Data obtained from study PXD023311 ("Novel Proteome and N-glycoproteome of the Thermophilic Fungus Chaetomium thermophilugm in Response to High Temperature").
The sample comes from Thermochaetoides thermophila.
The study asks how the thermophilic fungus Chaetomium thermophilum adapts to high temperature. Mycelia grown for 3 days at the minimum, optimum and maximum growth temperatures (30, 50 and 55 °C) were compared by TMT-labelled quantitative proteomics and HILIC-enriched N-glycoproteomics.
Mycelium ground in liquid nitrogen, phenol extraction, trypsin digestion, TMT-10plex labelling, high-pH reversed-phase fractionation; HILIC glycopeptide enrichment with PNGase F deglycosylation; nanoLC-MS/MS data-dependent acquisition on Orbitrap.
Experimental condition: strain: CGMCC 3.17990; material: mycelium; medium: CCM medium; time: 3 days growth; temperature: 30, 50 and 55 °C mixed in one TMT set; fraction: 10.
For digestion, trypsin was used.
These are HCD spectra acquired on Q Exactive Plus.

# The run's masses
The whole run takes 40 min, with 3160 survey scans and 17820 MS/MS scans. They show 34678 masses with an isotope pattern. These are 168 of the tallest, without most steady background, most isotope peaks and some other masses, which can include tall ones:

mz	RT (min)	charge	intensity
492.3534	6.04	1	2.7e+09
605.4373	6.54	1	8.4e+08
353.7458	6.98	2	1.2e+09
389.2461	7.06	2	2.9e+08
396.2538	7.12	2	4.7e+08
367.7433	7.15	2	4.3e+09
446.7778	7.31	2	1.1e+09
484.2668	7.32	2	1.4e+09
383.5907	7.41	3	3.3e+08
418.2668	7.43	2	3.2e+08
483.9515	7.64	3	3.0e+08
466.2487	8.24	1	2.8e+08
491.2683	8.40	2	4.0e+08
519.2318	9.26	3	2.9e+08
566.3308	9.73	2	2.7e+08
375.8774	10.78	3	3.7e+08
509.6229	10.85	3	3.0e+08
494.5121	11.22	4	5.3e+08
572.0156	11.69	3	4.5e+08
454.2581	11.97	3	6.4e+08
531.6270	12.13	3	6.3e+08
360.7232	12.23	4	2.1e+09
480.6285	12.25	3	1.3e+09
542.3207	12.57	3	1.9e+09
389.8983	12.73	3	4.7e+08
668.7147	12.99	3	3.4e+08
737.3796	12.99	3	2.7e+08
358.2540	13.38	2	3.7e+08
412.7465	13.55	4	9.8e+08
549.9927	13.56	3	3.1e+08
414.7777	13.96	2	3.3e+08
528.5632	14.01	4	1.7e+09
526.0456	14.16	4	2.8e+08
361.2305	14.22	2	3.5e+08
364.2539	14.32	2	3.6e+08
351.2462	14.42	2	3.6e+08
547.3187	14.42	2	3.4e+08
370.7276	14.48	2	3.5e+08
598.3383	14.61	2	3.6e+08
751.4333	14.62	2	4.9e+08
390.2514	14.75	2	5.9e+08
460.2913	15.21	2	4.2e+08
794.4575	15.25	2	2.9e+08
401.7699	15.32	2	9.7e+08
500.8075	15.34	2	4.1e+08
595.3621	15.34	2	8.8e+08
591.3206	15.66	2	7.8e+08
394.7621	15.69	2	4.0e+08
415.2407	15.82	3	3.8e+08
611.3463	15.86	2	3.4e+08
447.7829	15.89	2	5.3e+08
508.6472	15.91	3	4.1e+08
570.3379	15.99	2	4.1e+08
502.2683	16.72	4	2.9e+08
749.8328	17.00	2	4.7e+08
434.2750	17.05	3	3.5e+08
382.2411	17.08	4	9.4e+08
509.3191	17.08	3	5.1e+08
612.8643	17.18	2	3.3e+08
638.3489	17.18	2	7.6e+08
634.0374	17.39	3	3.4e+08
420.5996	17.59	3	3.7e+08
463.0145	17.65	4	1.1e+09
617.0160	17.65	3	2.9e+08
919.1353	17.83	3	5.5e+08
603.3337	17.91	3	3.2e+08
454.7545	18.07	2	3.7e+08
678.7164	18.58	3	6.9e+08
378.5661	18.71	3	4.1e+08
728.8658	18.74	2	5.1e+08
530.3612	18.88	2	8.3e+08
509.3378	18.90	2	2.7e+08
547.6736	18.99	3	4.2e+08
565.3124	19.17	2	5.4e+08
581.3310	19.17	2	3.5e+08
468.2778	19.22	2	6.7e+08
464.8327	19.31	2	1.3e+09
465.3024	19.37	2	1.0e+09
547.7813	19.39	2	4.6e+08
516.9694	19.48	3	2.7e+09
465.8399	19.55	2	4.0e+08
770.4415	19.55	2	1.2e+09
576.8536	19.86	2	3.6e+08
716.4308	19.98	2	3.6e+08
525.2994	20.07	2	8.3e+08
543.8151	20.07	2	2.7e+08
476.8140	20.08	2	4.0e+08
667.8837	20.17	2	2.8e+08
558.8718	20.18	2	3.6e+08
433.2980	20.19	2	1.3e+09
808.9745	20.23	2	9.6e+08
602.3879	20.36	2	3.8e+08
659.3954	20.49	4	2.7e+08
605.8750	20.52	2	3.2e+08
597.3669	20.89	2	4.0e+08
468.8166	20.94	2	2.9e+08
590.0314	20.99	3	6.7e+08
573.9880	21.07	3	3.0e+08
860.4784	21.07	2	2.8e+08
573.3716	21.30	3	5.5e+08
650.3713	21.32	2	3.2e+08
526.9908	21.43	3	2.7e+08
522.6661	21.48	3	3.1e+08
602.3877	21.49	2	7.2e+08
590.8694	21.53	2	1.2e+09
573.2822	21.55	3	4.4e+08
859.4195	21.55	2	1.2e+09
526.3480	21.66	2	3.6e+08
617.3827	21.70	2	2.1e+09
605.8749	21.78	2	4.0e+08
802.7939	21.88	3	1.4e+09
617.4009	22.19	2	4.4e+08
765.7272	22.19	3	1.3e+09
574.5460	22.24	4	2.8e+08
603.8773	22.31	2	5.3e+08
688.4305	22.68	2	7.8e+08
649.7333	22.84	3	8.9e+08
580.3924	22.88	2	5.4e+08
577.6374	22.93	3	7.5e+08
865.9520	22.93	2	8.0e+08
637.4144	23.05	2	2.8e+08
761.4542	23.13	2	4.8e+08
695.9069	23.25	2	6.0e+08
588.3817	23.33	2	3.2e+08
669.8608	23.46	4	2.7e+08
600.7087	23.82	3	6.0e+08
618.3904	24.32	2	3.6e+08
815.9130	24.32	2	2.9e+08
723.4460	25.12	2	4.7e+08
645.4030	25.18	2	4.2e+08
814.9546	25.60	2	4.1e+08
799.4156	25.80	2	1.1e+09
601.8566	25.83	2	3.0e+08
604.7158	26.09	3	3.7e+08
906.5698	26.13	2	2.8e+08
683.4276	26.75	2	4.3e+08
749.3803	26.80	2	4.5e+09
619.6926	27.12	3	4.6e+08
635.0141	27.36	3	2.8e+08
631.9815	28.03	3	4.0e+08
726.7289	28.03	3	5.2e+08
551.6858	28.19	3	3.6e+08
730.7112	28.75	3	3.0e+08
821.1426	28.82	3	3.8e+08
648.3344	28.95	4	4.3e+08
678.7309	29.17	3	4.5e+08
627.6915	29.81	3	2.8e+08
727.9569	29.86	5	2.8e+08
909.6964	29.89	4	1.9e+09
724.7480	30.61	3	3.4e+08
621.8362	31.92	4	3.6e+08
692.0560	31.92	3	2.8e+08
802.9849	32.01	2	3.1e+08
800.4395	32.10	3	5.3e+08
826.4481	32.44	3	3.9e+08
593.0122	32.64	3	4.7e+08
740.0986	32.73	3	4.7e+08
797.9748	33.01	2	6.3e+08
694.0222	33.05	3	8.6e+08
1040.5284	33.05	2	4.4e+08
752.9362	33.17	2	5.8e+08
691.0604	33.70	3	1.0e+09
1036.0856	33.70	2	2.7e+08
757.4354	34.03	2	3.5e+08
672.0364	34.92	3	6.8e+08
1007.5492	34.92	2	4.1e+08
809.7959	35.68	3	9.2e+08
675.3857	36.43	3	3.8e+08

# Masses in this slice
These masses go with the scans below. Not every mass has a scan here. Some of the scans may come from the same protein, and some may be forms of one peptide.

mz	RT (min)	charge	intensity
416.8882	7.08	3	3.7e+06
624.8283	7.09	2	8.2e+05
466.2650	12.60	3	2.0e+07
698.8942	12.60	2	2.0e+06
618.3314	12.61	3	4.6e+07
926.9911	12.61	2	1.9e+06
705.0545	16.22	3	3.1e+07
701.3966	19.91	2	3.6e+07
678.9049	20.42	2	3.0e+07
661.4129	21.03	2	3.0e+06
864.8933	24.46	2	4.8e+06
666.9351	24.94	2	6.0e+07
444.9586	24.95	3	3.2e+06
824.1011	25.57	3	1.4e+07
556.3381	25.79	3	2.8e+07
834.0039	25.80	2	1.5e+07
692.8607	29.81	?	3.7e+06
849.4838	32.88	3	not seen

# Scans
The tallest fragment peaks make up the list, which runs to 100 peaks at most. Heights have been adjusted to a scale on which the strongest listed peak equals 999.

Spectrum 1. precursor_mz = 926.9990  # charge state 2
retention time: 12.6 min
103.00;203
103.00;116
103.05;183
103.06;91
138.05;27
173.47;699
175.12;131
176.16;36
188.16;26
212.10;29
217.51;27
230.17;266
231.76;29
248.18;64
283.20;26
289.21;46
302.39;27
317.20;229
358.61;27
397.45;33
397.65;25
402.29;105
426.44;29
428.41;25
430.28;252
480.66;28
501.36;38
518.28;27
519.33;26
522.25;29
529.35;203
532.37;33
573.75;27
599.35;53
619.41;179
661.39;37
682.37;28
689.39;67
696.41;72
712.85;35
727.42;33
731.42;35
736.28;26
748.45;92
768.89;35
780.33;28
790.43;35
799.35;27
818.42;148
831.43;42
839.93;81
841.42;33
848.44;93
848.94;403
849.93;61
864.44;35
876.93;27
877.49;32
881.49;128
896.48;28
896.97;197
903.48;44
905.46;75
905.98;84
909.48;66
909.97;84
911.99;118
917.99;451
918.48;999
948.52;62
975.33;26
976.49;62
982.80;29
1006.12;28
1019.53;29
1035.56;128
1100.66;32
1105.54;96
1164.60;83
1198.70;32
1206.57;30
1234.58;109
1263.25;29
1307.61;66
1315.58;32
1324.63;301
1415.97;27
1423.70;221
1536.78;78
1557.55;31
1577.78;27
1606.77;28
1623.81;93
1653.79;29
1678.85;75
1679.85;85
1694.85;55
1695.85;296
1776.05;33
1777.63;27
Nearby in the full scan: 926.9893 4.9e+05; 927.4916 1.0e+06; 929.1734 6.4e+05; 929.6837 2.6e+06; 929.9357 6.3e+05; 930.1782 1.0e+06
Candidate sequences:
- (+229.16)-SIVC(+57.02)ESAEESK(+229.16)R [probable, 90%]
Protein: Aspartate aminotransferase (CTHT_0000600, G0RYU4, Chaetomium thermophilum)
Fragment matches: [(918.48, "prec-NH3++"), (917.99, "prec-H2O++"), (1324.63, "y9+"), (230.17, "whole tag"), (430.28, "b2+"), (317.20, "b1+"), (1423.70, "y10+"), (529.35, "b3+"), (619.41, "y3+"), (818.42, "b5+"), (175.12, "y1+"), (1035.56, "y7+"), (1234.58, "b9+"), (402.29, "a2+"), (1105.54, "b8+"), (748.45, "y4+"), (1164.60, "y8+"), (839.93, "b11++"), (1536.78, "y11+"), (905.46, "b6+"), (689.39, "b4+"), (1307.61, "y9-NH3+"), (976.49, "b7+"), (948.52, "y6+"), (289.21, "a1+"), (501.36, "a3+"), (661.39, "a4+"), (768.89, "y11++"), (790.43, "a5+"), (731.42, "y4-NH3+"), (532.37, "y2+"), (877.49, "y5+"), (518.28, "y7++")]

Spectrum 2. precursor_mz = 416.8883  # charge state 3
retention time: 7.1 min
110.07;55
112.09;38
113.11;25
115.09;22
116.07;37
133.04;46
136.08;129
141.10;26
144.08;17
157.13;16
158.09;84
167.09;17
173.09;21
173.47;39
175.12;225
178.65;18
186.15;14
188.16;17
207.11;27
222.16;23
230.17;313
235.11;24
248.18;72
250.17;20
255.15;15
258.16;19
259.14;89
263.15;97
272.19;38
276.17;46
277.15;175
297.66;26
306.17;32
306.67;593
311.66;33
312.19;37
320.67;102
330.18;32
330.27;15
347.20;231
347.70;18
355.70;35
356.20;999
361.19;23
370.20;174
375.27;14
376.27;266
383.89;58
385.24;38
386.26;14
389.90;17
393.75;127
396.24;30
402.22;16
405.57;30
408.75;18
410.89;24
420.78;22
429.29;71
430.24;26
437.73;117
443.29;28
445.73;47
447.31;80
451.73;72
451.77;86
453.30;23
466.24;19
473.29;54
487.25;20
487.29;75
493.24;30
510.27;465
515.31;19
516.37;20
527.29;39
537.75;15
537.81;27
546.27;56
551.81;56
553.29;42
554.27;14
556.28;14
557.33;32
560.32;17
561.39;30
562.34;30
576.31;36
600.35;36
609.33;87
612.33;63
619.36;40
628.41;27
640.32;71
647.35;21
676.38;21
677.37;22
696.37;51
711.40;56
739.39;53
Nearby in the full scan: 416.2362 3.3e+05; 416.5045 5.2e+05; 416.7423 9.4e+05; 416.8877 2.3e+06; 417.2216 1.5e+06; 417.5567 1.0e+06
Candidate sequences:
- (+229.16)-EH(+57.02)SVYATR [probable, 90%]
Protein: Aspartate aminotransferase (CTHT_0000600, G0RYU4, Chaetomium thermophilum)
Fragment matches: [(510.27, "y4+"), (230.17, "whole tag"), (347.20, "y3+"), (175.12, "y1+"), (277.15, "b2++"), (370.20, "b4++"), (136.08, "imm(Y)"), (320.67, "b3++"), (259.14, "y2-NH3+"), (609.33, "y5+"), (158.09, "y1-NH3+"), (451.73, "b5++"), (640.32, "b3+"), (612.33, "a3+"), (711.40, "a4+"), (110.07, "imm(H)"), (739.39, "b4+"), (696.37, "y6+"), (445.73, "y7++"), (276.17, "y2+"), (553.29, "b2+"), (112.09, "imm(R-NH3)"), (311.66, "b3-H2O++"), (330.18, "y3-NH3+"), (493.24, "y4-NH3+"), (410.89, "prec-H2O+++"), (361.19, "b4-H2O++"), (487.25, "b6++"), (258.16, "y2-H2O+")]

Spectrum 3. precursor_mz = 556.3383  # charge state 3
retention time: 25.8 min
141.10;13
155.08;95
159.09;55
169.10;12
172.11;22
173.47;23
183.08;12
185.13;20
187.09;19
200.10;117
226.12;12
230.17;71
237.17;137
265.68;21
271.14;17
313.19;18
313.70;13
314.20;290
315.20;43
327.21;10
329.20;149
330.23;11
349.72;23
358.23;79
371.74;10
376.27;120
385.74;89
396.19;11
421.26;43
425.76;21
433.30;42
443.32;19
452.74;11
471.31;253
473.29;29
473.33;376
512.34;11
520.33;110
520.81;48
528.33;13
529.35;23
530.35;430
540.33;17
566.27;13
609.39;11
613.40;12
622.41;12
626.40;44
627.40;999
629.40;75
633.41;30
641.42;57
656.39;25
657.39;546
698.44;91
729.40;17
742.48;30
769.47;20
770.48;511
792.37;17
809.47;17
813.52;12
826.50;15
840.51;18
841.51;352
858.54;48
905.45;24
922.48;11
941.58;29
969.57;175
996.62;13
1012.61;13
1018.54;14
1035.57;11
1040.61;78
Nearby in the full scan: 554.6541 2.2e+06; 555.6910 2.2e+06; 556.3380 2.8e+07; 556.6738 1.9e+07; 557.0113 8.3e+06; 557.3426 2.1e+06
Candidate sequences:
- (+229.16)-QLWLAQAPGPK(+229.16) [secure, 99%]
Protein: Peptidase A1 domain-containing protein (CTHT_0021410, G0S3I8, Chaetomium thermophilum)
Fragment matches: [(627.40, "y4+"), (657.39, "b3+"), (770.48, "b4+"), (530.35, "y3+"), (473.33, "y2+"), (841.51, "b5+"), (314.20, "y4++"), (471.31, "b2+"), (969.57, "b6+"), (237.17, "y2++"), (376.27, "y1+"), (200.10, "int. AQ"), (155.08, "int. PG"), (698.44, "y5+"), (358.23, "b1+"), (1040.61, "b7+"), (629.40, "a3+"), (230.17, "whole tag"), (159.09, "imm(W)"), (742.48, "a4+"), (941.58, "a6+"), (349.72, "y5++"), (172.11, "int. AQ-CO"), (265.68, "y3++"), (185.13, "int. LA"), (443.32, "a2+"), (313.19, "int. LAQ"), (271.14, "int. AQA"), (809.47, "y6-NH3+"), (826.50, "y6+"), (141.10, "int. AP-CO"), (1012.61, "a7+"), (226.12, "int. APG"), (813.52, "a5+"), (169.10, "int. AP"), (330.23, "a1+"), (512.34, "y3-H2O+"), (609.39, "y4-H2O+")]

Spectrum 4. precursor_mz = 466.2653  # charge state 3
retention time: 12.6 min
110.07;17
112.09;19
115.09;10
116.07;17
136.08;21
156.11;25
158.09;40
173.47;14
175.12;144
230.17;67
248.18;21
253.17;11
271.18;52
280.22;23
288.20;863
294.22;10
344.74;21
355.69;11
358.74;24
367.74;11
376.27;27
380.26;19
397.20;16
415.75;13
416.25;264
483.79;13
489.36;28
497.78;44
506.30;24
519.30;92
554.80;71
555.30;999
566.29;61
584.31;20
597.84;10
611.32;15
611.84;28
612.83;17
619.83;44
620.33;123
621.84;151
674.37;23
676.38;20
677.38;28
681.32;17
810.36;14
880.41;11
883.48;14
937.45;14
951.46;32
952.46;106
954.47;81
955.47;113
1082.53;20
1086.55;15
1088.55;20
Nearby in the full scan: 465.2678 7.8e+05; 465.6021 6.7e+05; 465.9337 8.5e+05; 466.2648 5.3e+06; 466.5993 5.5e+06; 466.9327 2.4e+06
Candidate sequences:
- (+229.16)-K(+229.16)EDYDLR [secure, 99%]
Protein: GDP-mannose transporter (CTHT_0023930, G0S534, Chaetomium thermophilum)
Fragment matches: [(555.30, "b5++"), (288.20, "y2+"), (416.25, "b3++"), (175.12, "y1+"), (230.17, "whole tag"), (566.29, "y4+"), (271.18, "y2-NH3+"), (497.78, "b4++"), (158.09, "y1-NH3+"), (611.84, "b6++"), (358.74, "b2++"), (136.08, "imm(Y)"), (112.09, "imm(R-NH3)"), (681.32, "y5+"), (810.36, "y6+"), (294.22, "b1++")]

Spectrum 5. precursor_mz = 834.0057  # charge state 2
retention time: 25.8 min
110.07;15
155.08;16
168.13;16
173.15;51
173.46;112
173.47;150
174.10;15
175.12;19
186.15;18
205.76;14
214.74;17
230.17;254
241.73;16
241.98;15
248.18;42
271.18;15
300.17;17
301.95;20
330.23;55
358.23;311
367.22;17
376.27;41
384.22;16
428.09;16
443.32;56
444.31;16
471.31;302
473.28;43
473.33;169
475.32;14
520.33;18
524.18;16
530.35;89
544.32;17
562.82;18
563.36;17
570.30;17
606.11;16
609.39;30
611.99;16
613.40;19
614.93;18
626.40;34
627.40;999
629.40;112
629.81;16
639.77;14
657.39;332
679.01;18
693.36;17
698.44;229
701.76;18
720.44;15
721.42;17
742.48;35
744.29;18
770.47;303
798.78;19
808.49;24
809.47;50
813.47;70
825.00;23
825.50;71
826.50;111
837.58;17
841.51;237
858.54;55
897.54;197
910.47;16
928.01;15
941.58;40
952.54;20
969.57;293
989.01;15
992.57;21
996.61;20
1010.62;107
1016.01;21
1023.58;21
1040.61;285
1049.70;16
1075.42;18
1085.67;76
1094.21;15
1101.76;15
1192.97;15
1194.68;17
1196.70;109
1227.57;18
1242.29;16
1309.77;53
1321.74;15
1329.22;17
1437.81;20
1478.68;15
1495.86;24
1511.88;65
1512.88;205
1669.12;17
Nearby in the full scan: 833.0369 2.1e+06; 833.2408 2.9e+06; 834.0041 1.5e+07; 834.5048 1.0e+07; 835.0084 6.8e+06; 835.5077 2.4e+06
The same neutral mass as scan 3, in a different charge state and at about the same time. The peaks in common include scan 3's b6+, b7+, y1+, y2+, y3+, y4+, y5+ and y6+.
Candidate sequences:
- (+229.16)-QLWLAQAPGPK(+229.16) [secure, 99%]
Protein: Peptidase A1 domain-containing protein (CTHT_0021410, G0S3I8, Chaetomium thermophilum)
Fragment matches: [(627.40, "y4+"), (657.39, "b3+"), (358.23, "b1+"), (770.47, "b4+"), (471.31, "b2+"), (969.57, "b6+"), (1040.61, "b7+"), (230.17, "whole tag"), (841.51, "b5+"), (698.44, "y5+"), (897.54, "y7+"), (473.33, "y2+"), (629.40, "a3+"), (826.50, "y6+"), (1196.70, "y9+"), (1010.62, "y8+"), (530.35, "y3+"), (825.50, "prec-NH3++"), (443.32, "a2+"), (330.23, "a1+"), (1309.77, "y10+"), (809.47, "y6-NH3+"), (376.27, "y1+"), (941.58, "a6+"), (742.48, "a4+"), (609.39, "y4-H2O+"), (825.00, "prec-H2O++"), (1023.58, "b7-NH3+"), (952.54, "b6-NH3+"), (300.17, "int. LW"), (1194.68, "b9+"), (155.08, "int. PG"), (384.22, "int. LAQA")]

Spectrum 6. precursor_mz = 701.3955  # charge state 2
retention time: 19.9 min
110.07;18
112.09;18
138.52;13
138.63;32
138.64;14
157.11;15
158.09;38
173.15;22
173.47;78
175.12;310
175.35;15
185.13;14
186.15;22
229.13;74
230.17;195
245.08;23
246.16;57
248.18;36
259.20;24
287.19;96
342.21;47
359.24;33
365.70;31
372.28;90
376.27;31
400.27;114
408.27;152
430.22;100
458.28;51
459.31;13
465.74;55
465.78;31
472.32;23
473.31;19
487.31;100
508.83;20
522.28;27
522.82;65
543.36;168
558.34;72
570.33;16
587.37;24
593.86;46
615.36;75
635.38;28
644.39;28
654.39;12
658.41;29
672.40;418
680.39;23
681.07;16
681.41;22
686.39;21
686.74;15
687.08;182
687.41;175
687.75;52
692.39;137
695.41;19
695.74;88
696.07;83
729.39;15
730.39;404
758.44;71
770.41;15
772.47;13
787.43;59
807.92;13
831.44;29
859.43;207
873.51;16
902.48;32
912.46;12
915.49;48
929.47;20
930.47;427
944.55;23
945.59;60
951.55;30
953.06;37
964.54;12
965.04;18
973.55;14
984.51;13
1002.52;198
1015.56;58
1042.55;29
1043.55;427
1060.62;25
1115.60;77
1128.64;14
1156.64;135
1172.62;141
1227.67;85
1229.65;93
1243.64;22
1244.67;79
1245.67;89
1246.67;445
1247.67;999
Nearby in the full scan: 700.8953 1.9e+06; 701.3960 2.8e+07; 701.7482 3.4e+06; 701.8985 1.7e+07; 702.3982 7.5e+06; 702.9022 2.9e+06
Candidate sequences:
- (+229.16)-GLSQDEALIAR [secure, 99%]
Protein: Peptidase A1 domain-containing protein (CTHT_0021410, G0S3I8, Chaetomium thermophilum)
Fragment matches: [(930.47, "b7+"), (1043.55, "b8+"), (672.40, "y6+"), (730.39, "b5+"), (175.12, "y1+"), (859.43, "b6+"), (1002.52, "y9+"), (230.17, "whole tag"), (543.36, "y5+"), (692.39, "prec-H2O++"), (1156.64, "b9+"), (400.27, "b2+"), (487.31, "b3+"), (287.19, "b1+"), (372.28, "a2+"), (1227.67, "b10+"), (1115.60, "y10+"), (615.36, "b4+"), (229.13, "y2-NH3+"), (787.43, "y7+"), (1015.56, "a8+"), (246.16, "y2+"), (915.49, "y8+"), (342.21, "y3-NH3+"), (158.09, "y1-NH3+"), (359.24, "y3+"), (902.48, "a7+"), (831.44, "a6+"), (587.37, "a4+"), (259.20, "a1+"), (472.32, "y4+"), (245.08, "int. DE"), (112.09, "imm(R-NH3)"), (770.41, "y7-NH3+"), (157.11, "y1-H2O+"), (185.13, "int. AL"), (1128.64, "a9+"), (459.31, "a3+"), (984.51, "y9-H2O+"), (912.46, "b7-H2O+"), (654.39, "y6-H2O+")]

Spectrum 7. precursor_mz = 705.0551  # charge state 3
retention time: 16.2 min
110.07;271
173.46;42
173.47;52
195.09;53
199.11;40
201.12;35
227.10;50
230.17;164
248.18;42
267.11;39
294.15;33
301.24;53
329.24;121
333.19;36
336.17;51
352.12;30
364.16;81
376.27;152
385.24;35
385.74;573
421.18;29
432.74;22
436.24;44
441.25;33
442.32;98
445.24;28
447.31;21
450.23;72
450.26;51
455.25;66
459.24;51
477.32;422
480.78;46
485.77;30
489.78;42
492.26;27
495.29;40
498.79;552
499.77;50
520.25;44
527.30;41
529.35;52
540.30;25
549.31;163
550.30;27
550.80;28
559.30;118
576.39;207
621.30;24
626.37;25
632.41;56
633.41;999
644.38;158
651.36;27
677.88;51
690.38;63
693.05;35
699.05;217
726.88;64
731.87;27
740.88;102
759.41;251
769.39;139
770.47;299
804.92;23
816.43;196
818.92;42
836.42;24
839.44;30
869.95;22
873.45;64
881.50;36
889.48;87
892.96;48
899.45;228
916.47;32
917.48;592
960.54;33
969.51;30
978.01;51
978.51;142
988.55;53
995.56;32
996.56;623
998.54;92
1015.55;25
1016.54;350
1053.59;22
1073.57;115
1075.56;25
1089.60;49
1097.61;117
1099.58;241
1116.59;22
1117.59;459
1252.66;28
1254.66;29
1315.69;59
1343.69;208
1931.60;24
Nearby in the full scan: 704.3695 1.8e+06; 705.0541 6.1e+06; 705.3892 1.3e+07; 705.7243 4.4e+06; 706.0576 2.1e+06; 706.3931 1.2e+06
Candidate sequences:
- (+229.16)-VLSDDGTVTPEHGVTK(+229.16) [secure, 99%]
Protein: Methyltransferase domain-containing protein (CTHT_0030420, G0S3S1, Chaetomium thermophilum)
Fragment matches: [(633.41, "y4+"), (996.56, "y7+"), (917.48, "b7+"), (385.74, "y5++"), (498.79, "y7++"), (1117.59, "b9+"), (477.32, "y2+"), (1016.54, "b8+"), (770.47, "y5+"), (110.07, "imm(H)"), (759.41, "b5+"), (1099.58, "b9-H2O+"), (699.05, "prec-H2O+++"), (1343.69, "b11+"), (576.39, "y3+"), (816.43, "b6+"), (230.17, "whole tag"), (549.31, "y8++"), (644.38, "b4+"), (376.27, "y1+"), (769.39, "b13++"), (329.24, "b1+"), (1097.61, "y8+"), (740.88, "b12++"), (442.32, "b2+"), (998.54, "b8-H2O+"), (889.48, "a7+"), (364.16, "int. PEH"), (726.88, "y12-NH3++"), (1315.69, "a11+"), (301.24, "a1+"), (195.09, "int. HG"), (988.55, "a8+"), (529.35, "b3+"), (677.88, "y11++"), (450.26, "y6++"), (227.10, "int. PE"), (1089.60, "a9+"), (892.96, "y15++"), (520.25, "int. PEHGV"), (489.78, "y7-H2O++"), (818.92, "b14++"), (199.11, "int. TP"), (267.11, "int. EH"), (881.50, "y6-H2O+"), (201.12, "int. LS"), (441.25, "y6-H2O++"), (294.15, "int. HGV"), (421.18, "int. PEHG"), (731.87, "b12-H2O++"), (540.30, "y8-H2O++"), (626.37, "b4-H2O+"), (621.30, "int. PEHGVT"), (836.42, "y14++")]

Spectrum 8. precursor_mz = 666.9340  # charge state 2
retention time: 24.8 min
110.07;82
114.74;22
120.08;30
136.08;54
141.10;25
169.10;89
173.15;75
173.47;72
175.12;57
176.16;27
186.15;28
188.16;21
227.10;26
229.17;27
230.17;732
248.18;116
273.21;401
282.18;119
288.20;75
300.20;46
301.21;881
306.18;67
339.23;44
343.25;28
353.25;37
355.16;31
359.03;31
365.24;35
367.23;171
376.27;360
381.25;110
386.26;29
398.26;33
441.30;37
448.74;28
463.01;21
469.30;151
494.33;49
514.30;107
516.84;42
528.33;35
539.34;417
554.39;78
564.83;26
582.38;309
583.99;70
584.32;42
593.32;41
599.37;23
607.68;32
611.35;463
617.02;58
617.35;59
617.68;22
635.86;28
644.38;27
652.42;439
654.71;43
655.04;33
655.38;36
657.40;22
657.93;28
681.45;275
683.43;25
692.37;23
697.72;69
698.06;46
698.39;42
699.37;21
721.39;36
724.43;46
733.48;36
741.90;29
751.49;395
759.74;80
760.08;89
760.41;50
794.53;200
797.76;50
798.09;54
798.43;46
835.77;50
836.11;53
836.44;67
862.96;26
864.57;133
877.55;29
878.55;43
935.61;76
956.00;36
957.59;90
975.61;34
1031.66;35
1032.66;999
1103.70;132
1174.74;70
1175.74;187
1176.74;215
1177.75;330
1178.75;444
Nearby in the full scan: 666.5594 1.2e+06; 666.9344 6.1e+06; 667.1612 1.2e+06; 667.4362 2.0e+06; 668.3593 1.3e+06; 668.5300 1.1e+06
Candidate sequences:
- (+229.16)-APAIVLYK(+229.16) [secure, 99%]
Protein: Protein disulfide-isomerase (CTHT_0067360, G0SGS2, Chaetomium thermophilum)
Fragment matches: [(1032.66, "y7+"), (301.21, "b1+"), (230.17, "whole tag"), (652.42, "y3+"), (539.34, "y2+"), (273.21, "a1+"), (751.49, "y4+"), (376.27, "y1+"), (582.38, "b4+"), (681.45, "b5+"), (794.53, "b6+"), (469.30, "b3+"), (864.57, "y5+"), (282.18, "int. PAI"), (381.25, "int. PAIV"), (957.59, "b7+"), (169.10, "int. PA"), (554.39, "a4+"), (935.61, "y6+"), (136.08, "imm(Y)"), (494.33, "int. PAIVL"), (516.84, "y7++"), (441.30, "a3+"), (733.48, "y4-H2O+"), (398.26, "b2+"), (657.93, "prec-H2O++"), (141.10, "int. PA-CO"), (657.40, "int. PAIVLY")]

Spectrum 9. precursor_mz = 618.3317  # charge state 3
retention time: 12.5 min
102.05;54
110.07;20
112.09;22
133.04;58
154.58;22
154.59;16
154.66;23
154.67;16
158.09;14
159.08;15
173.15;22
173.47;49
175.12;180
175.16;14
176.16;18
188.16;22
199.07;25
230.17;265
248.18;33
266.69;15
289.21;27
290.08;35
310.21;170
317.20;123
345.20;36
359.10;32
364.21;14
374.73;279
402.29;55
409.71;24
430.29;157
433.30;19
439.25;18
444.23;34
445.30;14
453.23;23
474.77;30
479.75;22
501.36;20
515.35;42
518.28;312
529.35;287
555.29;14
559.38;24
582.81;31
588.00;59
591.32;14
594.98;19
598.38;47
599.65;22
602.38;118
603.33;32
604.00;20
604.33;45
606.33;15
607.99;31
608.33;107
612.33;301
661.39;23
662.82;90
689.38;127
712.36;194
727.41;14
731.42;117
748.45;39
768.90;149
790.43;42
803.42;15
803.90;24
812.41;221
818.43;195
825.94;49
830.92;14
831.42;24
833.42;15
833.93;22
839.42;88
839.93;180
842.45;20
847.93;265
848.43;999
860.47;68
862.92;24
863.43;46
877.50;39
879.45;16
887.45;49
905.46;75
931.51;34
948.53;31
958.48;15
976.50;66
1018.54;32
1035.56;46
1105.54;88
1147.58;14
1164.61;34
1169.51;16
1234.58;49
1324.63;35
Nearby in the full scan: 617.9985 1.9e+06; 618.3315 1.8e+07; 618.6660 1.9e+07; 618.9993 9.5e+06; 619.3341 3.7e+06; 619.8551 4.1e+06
The same neutral mass as scan 1, in a different charge state and at about the same time. Recurring here: that scan's y4+, y5+, y6+, y7+, y7++, y8+, y9+ and y11++.
Candidate sequences:
- (+229.16)-SIVC(+57.02)ESAEESK(+229.16)R [secure, 99%]
Protein: Aspartate aminotransferase (CTHT_0000600, G0RYU4, Chaetomium thermophilum)
Fragment matches: [(518.28, "y7++"), (612.33, "prec-H2O+++"), (529.35, "b3+"), (374.73, "y4++"), (230.17, "whole tag"), (818.43, "b5+"), (712.36, "y10++"), (175.12, "y1+"), (310.21, "y3++"), (430.29, "b2+"), (768.90, "y11++"), (689.38, "b4+"), (317.20, "b1+"), (602.38, "y3-NH3+"), (731.42, "y4-NH3+"), (662.82, "y9++"), (1105.54, "b8+"), (905.46, "b6+"), (860.47, "y5-NH3+"), (976.50, "b7+"), (133.04, "imm(C(cam))"), (402.29, "a2+"), (102.05, "imm(E)"), (1234.58, "b9+"), (887.45, "b6-H2O+"), (1035.56, "y7+"), (790.43, "a5+"), (515.35, "y2-NH3+"), (877.50, "y5+"), (748.45, "y4+"), (1324.63, "y9+"), (290.08, "int. C(+57.02)E"), (931.51, "y6-NH3+"), (1164.61, "y8+"), (1018.54, "y7-NH3+"), (582.81, "y8++"), (948.53, "y6+"), (474.77, "y6++"), (289.21, "a1+"), (831.42, "b11-NH3++"), (112.09, "imm(R-NH3)"), (501.36, "a3+"), (439.25, "y5++"), (266.69, "y2++"), (159.08, "int. SA"), (958.48, "b7-H2O+"), (445.30, "int. SK(+229.16)"), (158.09, "y1-NH3+"), (1147.58, "y8-NH3+")]

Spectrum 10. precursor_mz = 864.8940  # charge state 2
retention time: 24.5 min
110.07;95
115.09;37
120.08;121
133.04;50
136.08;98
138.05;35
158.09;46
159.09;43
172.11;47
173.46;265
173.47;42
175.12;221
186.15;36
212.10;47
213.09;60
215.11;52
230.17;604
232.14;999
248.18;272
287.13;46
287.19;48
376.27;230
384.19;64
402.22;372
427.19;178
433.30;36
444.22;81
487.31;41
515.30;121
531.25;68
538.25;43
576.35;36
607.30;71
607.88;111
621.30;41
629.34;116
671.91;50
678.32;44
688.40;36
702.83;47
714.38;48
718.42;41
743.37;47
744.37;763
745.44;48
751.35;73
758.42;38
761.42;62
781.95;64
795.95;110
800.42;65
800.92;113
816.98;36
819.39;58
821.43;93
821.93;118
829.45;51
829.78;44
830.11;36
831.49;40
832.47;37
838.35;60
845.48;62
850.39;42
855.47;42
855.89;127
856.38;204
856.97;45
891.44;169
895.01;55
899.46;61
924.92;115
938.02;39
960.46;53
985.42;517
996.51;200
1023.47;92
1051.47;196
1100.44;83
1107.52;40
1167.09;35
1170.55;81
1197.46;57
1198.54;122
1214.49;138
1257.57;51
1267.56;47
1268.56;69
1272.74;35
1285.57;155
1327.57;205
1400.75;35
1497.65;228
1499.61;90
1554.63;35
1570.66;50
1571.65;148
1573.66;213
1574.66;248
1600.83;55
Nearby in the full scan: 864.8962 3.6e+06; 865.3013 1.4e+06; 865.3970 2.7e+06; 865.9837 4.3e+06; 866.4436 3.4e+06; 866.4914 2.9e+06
Candidate sequences:
- (+229.16)-GDINDFC(+57.02)FSPDGR [secure, 99%]
Protein: Putative U3 snoRNP protein (CTHT_0037800, G0S872, Chaetomium thermophilum)
Fragment matches: [(232.14, "y2+"), (744.37, "b5+"), (230.17, "whole tag"), (985.42, "y8+"), (402.22, "b2+"), (1497.65, "b11+"), (175.12, "y1+"), (1327.57, "y11+"), (856.38, "prec-NH3++"), (1051.47, "b7+"), (427.19, "y4-NH3+"), (891.44, "b6+"), (1285.57, "b9+"), (1214.49, "y10+"), (855.89, "prec-H2O++"), (1198.54, "b8+"), (515.30, "b3+"), (120.08, "imm(F)"), (629.34, "b4+"), (1023.47, "a7+"), (1100.44, "y9+"), (1170.55, "a8+"), (444.22, "y4+"), (1268.56, "b9-H2O+ M+1"), (531.25, "y5+"), (838.35, "y7+"), (213.09, "int. PD"), (1197.46, "y10-NH3+"), (215.11, "y2-NH3+"), (1257.57, "a9+"), (133.04, "imm(C(cam))"), (287.19, "b1+"), (1267.56, "b9-H2O+"), (158.09, "y1-NH3+"), (678.32, "y6+"), (487.31, "a3+")]

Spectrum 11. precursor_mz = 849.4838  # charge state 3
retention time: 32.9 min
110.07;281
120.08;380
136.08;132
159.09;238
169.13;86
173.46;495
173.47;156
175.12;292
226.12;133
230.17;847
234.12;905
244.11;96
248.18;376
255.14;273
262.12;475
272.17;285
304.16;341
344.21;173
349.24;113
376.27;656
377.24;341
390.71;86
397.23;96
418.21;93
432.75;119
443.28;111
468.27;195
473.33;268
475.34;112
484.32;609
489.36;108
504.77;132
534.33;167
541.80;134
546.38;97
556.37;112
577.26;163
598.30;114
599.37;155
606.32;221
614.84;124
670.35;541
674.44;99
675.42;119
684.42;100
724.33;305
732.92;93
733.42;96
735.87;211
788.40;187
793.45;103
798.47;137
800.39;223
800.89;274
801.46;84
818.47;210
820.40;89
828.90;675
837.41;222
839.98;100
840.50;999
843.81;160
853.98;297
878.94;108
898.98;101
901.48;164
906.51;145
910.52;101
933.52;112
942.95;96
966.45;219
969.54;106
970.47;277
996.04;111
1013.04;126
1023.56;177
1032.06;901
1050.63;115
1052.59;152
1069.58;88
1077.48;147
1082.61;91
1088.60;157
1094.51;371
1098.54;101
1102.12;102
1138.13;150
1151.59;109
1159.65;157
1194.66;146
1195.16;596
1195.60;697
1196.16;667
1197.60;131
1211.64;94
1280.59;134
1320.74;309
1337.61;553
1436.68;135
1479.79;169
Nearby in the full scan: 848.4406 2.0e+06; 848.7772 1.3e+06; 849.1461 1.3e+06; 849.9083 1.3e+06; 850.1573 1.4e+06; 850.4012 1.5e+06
Candidate sequences:
- (+229.16)-NVLQNLRPGGWIEIQDIVPR [secure, 99%]
Protein: Methyltransferase domain-containing protein (CTHT_0030420, G0S3S1, Chaetomium thermophilum)
Fragment matches: [(840.50, "y7+"), (1032.06, "b16++"), (230.17, "whole tag"), (484.32, "y4+"), (853.98, "b13++"), (175.12, "y1+"), (272.17, "y2+"), (255.14, "y2-NH3+"), (159.09, "imm(W)"), (1023.56, "b16-NH3++"), (344.21, "b1+"), (1479.79, "y13+"), (534.33, "b7++"), (843.81, "prec-NH3+++"), (1088.60, "b17++"), (1052.59, "y18++"), (1138.13, "b18++"), (798.47, "b5+"), (1050.63, "b7-NH3+"), (556.37, "b3+"), (443.28, "b2+"), (996.04, "y17++"), (969.54, "y8+"), (1102.12, "y19++"), (910.52, "b14++"), (684.42, "b4+"), (733.42, "b11++ M+1"), (732.92, "b11++"), (1082.61, "y9+")]

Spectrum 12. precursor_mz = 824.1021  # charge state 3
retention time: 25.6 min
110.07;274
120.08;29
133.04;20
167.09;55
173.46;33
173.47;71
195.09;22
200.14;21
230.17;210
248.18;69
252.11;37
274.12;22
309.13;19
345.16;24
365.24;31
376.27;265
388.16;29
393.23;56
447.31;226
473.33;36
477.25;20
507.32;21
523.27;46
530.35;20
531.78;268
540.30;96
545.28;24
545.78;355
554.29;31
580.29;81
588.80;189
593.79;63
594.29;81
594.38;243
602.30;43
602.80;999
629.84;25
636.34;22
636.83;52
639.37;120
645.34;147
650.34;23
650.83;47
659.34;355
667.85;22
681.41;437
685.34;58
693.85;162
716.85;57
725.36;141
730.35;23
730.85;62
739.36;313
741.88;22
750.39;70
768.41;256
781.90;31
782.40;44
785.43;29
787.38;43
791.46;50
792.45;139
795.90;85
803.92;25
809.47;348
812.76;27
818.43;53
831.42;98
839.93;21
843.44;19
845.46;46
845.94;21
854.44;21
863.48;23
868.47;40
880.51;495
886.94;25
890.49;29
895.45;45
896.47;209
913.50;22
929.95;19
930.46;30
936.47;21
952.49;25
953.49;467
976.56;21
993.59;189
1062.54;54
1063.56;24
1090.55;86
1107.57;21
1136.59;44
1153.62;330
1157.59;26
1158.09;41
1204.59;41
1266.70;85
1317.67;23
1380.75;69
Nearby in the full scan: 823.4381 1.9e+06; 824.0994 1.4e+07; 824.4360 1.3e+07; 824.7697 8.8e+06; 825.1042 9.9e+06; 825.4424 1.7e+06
Candidate sequences:
- (+229.16)-YFVEQGHNIC(+57.02)LAQSFAK(+229.16) [secure, 99%]
Protein: Aspartate aminotransferase (CTHT_0000600, G0RYU4, Chaetomium thermophilum)
Fragment matches: [(602.80, "b8++"), (880.51, "y6+"), (953.49, "b6+"), (681.41, "y4+"), (545.78, "b7++"), (659.34, "b9++"), (809.47, "y5+"), (1153.62, "y8+"), (739.36, "b10++"), (110.07, "imm(H)"), (376.27, "y1+"), (768.41, "b4+"), (594.38, "y3+"), (447.31, "y2+"), (230.17, "whole tag"), (896.47, "b5+"), (993.59, "y7+"), (792.45, "y5-NH3+"), (639.37, "b3+"), (831.42, "b12++"), (540.30, "b2+"), (1090.55, "b7+"), (795.90, "b11++"), (1266.70, "y9+"), (594.29, "b8-H2O++ M+1"), (750.39, "b4-H2O+"), (1380.75, "y10+"), (593.79, "b8-H2O++"), (730.85, "b10-NH3++"), (393.23, "b1+"), (167.09, "int. GH-CO"), (818.43, "prec-NH3+++"), (791.46, "y5-H2O+"), (650.83, "b9-NH3++"), (895.45, "b13++"), (1136.59, "y8-NH3+"), (787.38, "b11-NH3++"), (1204.59, "b8+"), (868.47, "a5+"), (252.11, "int. HN"), (365.24, "a1+"), (930.46, "b14-H2O++ M+1"), (388.16, "int. NIC(+57.02)"), (120.08, "imm(F)"), (886.94, "b13-NH3++"), (345.16, "int. C(+57.02)LA"), (730.35, "b10-H2O++"), (1317.67, "b9+"), (650.34, "b9-H2O++"), (863.48, "y6-NH3+"), (274.12, "int. IC(+57.02)"), (195.09, "int. GH"), (976.56, "y7-NH3+"), (936.47, "b6-NH3+"), (133.04, "imm(C(cam))"), (309.13, "int. GHN"), (929.95, "b14-H2O++")]

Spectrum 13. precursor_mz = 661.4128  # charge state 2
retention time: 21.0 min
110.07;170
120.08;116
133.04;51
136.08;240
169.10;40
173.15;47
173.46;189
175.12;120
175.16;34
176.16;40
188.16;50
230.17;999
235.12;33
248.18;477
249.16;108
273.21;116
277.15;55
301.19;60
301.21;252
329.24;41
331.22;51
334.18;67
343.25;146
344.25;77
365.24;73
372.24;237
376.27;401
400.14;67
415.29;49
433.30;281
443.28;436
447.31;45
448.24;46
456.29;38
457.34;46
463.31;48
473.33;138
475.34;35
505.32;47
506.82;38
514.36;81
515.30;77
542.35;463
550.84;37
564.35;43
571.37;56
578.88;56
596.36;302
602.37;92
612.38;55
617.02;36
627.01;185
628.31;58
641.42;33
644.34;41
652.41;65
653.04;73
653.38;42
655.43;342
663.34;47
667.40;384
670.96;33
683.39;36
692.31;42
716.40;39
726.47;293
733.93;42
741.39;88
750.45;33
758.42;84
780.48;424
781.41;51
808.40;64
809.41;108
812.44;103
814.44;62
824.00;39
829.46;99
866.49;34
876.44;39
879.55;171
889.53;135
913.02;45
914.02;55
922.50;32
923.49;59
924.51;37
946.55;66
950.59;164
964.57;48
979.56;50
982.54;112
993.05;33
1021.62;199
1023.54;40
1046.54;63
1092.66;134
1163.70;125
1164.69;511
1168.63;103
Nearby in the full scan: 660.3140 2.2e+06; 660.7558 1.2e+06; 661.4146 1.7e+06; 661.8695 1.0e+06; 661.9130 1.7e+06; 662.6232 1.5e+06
Candidate sequences:
- (+229.16)-AAAVLAYGK(+229.16) [secure, 99%]
Protein: Aspartate aminotransferase (CTHT_0000600, G0RYU4, Chaetomium thermophilum)
Fragment matches: [(230.17, "whole tag"), (542.35, "b4+"), (443.28, "b3+"), (780.48, "y5+"), (376.27, "y1+"), (667.40, "y4+"), (655.43, "b5+"), (596.36, "y3+"), (726.47, "b6+"), (433.30, "y2+"), (301.21, "b1+"), (136.08, "imm(Y)"), (372.24, "b2+"), (1021.62, "y8+"), (879.55, "y6+"), (950.59, "y7+"), (889.53, "b7+"), (273.21, "a1+"), (514.36, "a4+"), (344.25, "a2+"), (946.55, "b8+"), (652.41, "prec-H2O++"), (415.29, "a3+")]

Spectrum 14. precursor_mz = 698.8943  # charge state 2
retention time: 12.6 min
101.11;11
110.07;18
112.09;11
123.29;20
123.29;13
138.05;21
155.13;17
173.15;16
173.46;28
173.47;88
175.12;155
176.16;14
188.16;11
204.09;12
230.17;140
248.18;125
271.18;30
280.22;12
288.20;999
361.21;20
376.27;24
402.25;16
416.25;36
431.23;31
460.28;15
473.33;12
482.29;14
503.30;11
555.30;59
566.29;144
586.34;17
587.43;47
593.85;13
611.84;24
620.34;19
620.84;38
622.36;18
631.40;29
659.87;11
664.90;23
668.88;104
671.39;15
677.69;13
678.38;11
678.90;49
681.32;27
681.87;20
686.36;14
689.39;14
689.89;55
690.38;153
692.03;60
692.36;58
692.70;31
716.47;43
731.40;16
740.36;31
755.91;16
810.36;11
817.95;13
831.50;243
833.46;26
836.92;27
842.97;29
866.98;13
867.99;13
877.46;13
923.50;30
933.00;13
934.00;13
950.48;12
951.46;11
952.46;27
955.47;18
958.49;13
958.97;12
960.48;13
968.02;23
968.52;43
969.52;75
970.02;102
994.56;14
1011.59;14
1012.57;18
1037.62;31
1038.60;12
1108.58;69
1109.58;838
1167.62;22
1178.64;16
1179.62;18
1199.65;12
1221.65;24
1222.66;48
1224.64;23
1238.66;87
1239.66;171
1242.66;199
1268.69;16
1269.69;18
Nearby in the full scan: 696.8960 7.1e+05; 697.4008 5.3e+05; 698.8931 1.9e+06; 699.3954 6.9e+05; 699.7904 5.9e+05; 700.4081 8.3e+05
The same neutral mass as scan 4, at another charge and at about the same time. Recurring here: scan 4's b5++, b6++, y1+, y2+, y4+, y5+ and y6+.
Candidate sequences:
- (+229.16)-K(+229.16)EDYDLR [secure, 99%]
Protein: GDP-mannose transporter (CTHT_0023930, G0S534, Chaetomium thermophilum)
Fragment matches: [(288.20, "y2+"), (1109.58, "b5+"), (831.50, "b3+"), (175.12, "y1+"), (690.38, "prec-NH3++"), (566.29, "y4+"), (230.17, "whole tag"), (555.30, "b5++"), (689.89, "prec-H2O++"), (1222.66, "b6+"), (587.43, "b1+"), (716.47, "b2+"), (271.18, "y2-NH3+"), (681.32, "y5+"), (611.84, "b6++"), (994.56, "b4+"), (112.09, "imm(R-NH3)"), (810.36, "y6+")]

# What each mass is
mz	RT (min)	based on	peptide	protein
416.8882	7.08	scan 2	(+229.16)-EH(+57.02)SVYATR	Aspartate aminotransferase (G0RYU4)
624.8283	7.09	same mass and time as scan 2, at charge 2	(+229.16)-EH(+57.02)SVYATR	Aspartate aminotransferase (G0RYU4)
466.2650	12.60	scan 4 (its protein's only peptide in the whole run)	(+229.16)-K(+229.16)EDYDLR	GDP-mannose transporter (G0S534) (rests on one peptide)
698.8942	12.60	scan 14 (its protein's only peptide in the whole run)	(+229.16)-K(+229.16)EDYDLR	GDP-mannose transporter (G0S534) (rests on one peptide)
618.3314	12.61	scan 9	(+229.16)-SIVC(+57.02)ESAEESK(+229.16)R	Aspartate aminotransferase (G0RYU4)
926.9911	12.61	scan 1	(+229.16)-SIVC(+57.02)ESAEESK(+229.16)R	Aspartate aminotransferase (G0RYU4)
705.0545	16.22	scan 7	(+229.16)-VLSDDGTVTPEHGVTK(+229.16)	Methyltransferase domain-containing protein (G0S3S1)
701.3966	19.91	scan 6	(+229.16)-GLSQDEALIAR	Peptidase A1 domain-containing protein (G0S3I8)
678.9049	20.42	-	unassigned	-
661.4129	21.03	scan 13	(+229.16)-AAAVLAYGK(+229.16)	Aspartate aminotransferase (G0RYU4)
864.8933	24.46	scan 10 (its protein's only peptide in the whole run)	(+229.16)-GDINDFC(+57.02)FSPDGR	Putative U3 snoRNP protein (G0S872) (rests on one peptide)
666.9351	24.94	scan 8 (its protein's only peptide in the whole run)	(+229.16)-APAIVLYK(+229.16)	Protein disulfide-isomerase (G0SGS2) (rests on one peptide)
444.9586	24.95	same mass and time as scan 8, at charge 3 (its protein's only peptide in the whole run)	(+229.16)-APAIVLYK(+229.16)	Protein disulfide-isomerase (G0SGS2) (rests on one peptide)
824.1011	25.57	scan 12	(+229.16)-YFVEQGHNIC(+57.02)LAQSFAK(+229.16)	Aspartate aminotransferase (G0RYU4)
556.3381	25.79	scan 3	(+229.16)-QLWLAQAPGPK(+229.16)	Peptidase A1 domain-containing protein (G0S3I8)
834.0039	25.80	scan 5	(+229.16)-QLWLAQAPGPK(+229.16)	Peptidase A1 domain-containing protein (G0S3I8)
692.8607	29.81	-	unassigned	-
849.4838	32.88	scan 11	(+229.16)-NVLQNLRPGGWIEIQDIVPR	Methyltransferase domain-containing protein (G0S3S1)

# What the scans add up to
- Scans 1, 2, 9, 12 and 13: 4 peptides of Aspartate aminotransferase (CTHT_0000600, G0RYU4, Chaetomium thermophilum). These scans cover residues 101-109, 254-270, 283-294 and 388-395 of its 421 residues.
- Scans 3, 5 and 6: 2 peptides of Peptidase A1 domain-containing protein (CTHT_0021410, G0S3I8, Chaetomium thermophilum). These scans cover residues 414-424 and 458-468 of its 529 residues.
- Scans 7 and 11: 2 peptides of Methyltransferase domain-containing protein (CTHT_0030420, G0S3S1, Chaetomium thermophilum). These scans cover residues 170-205 of its 323 residues.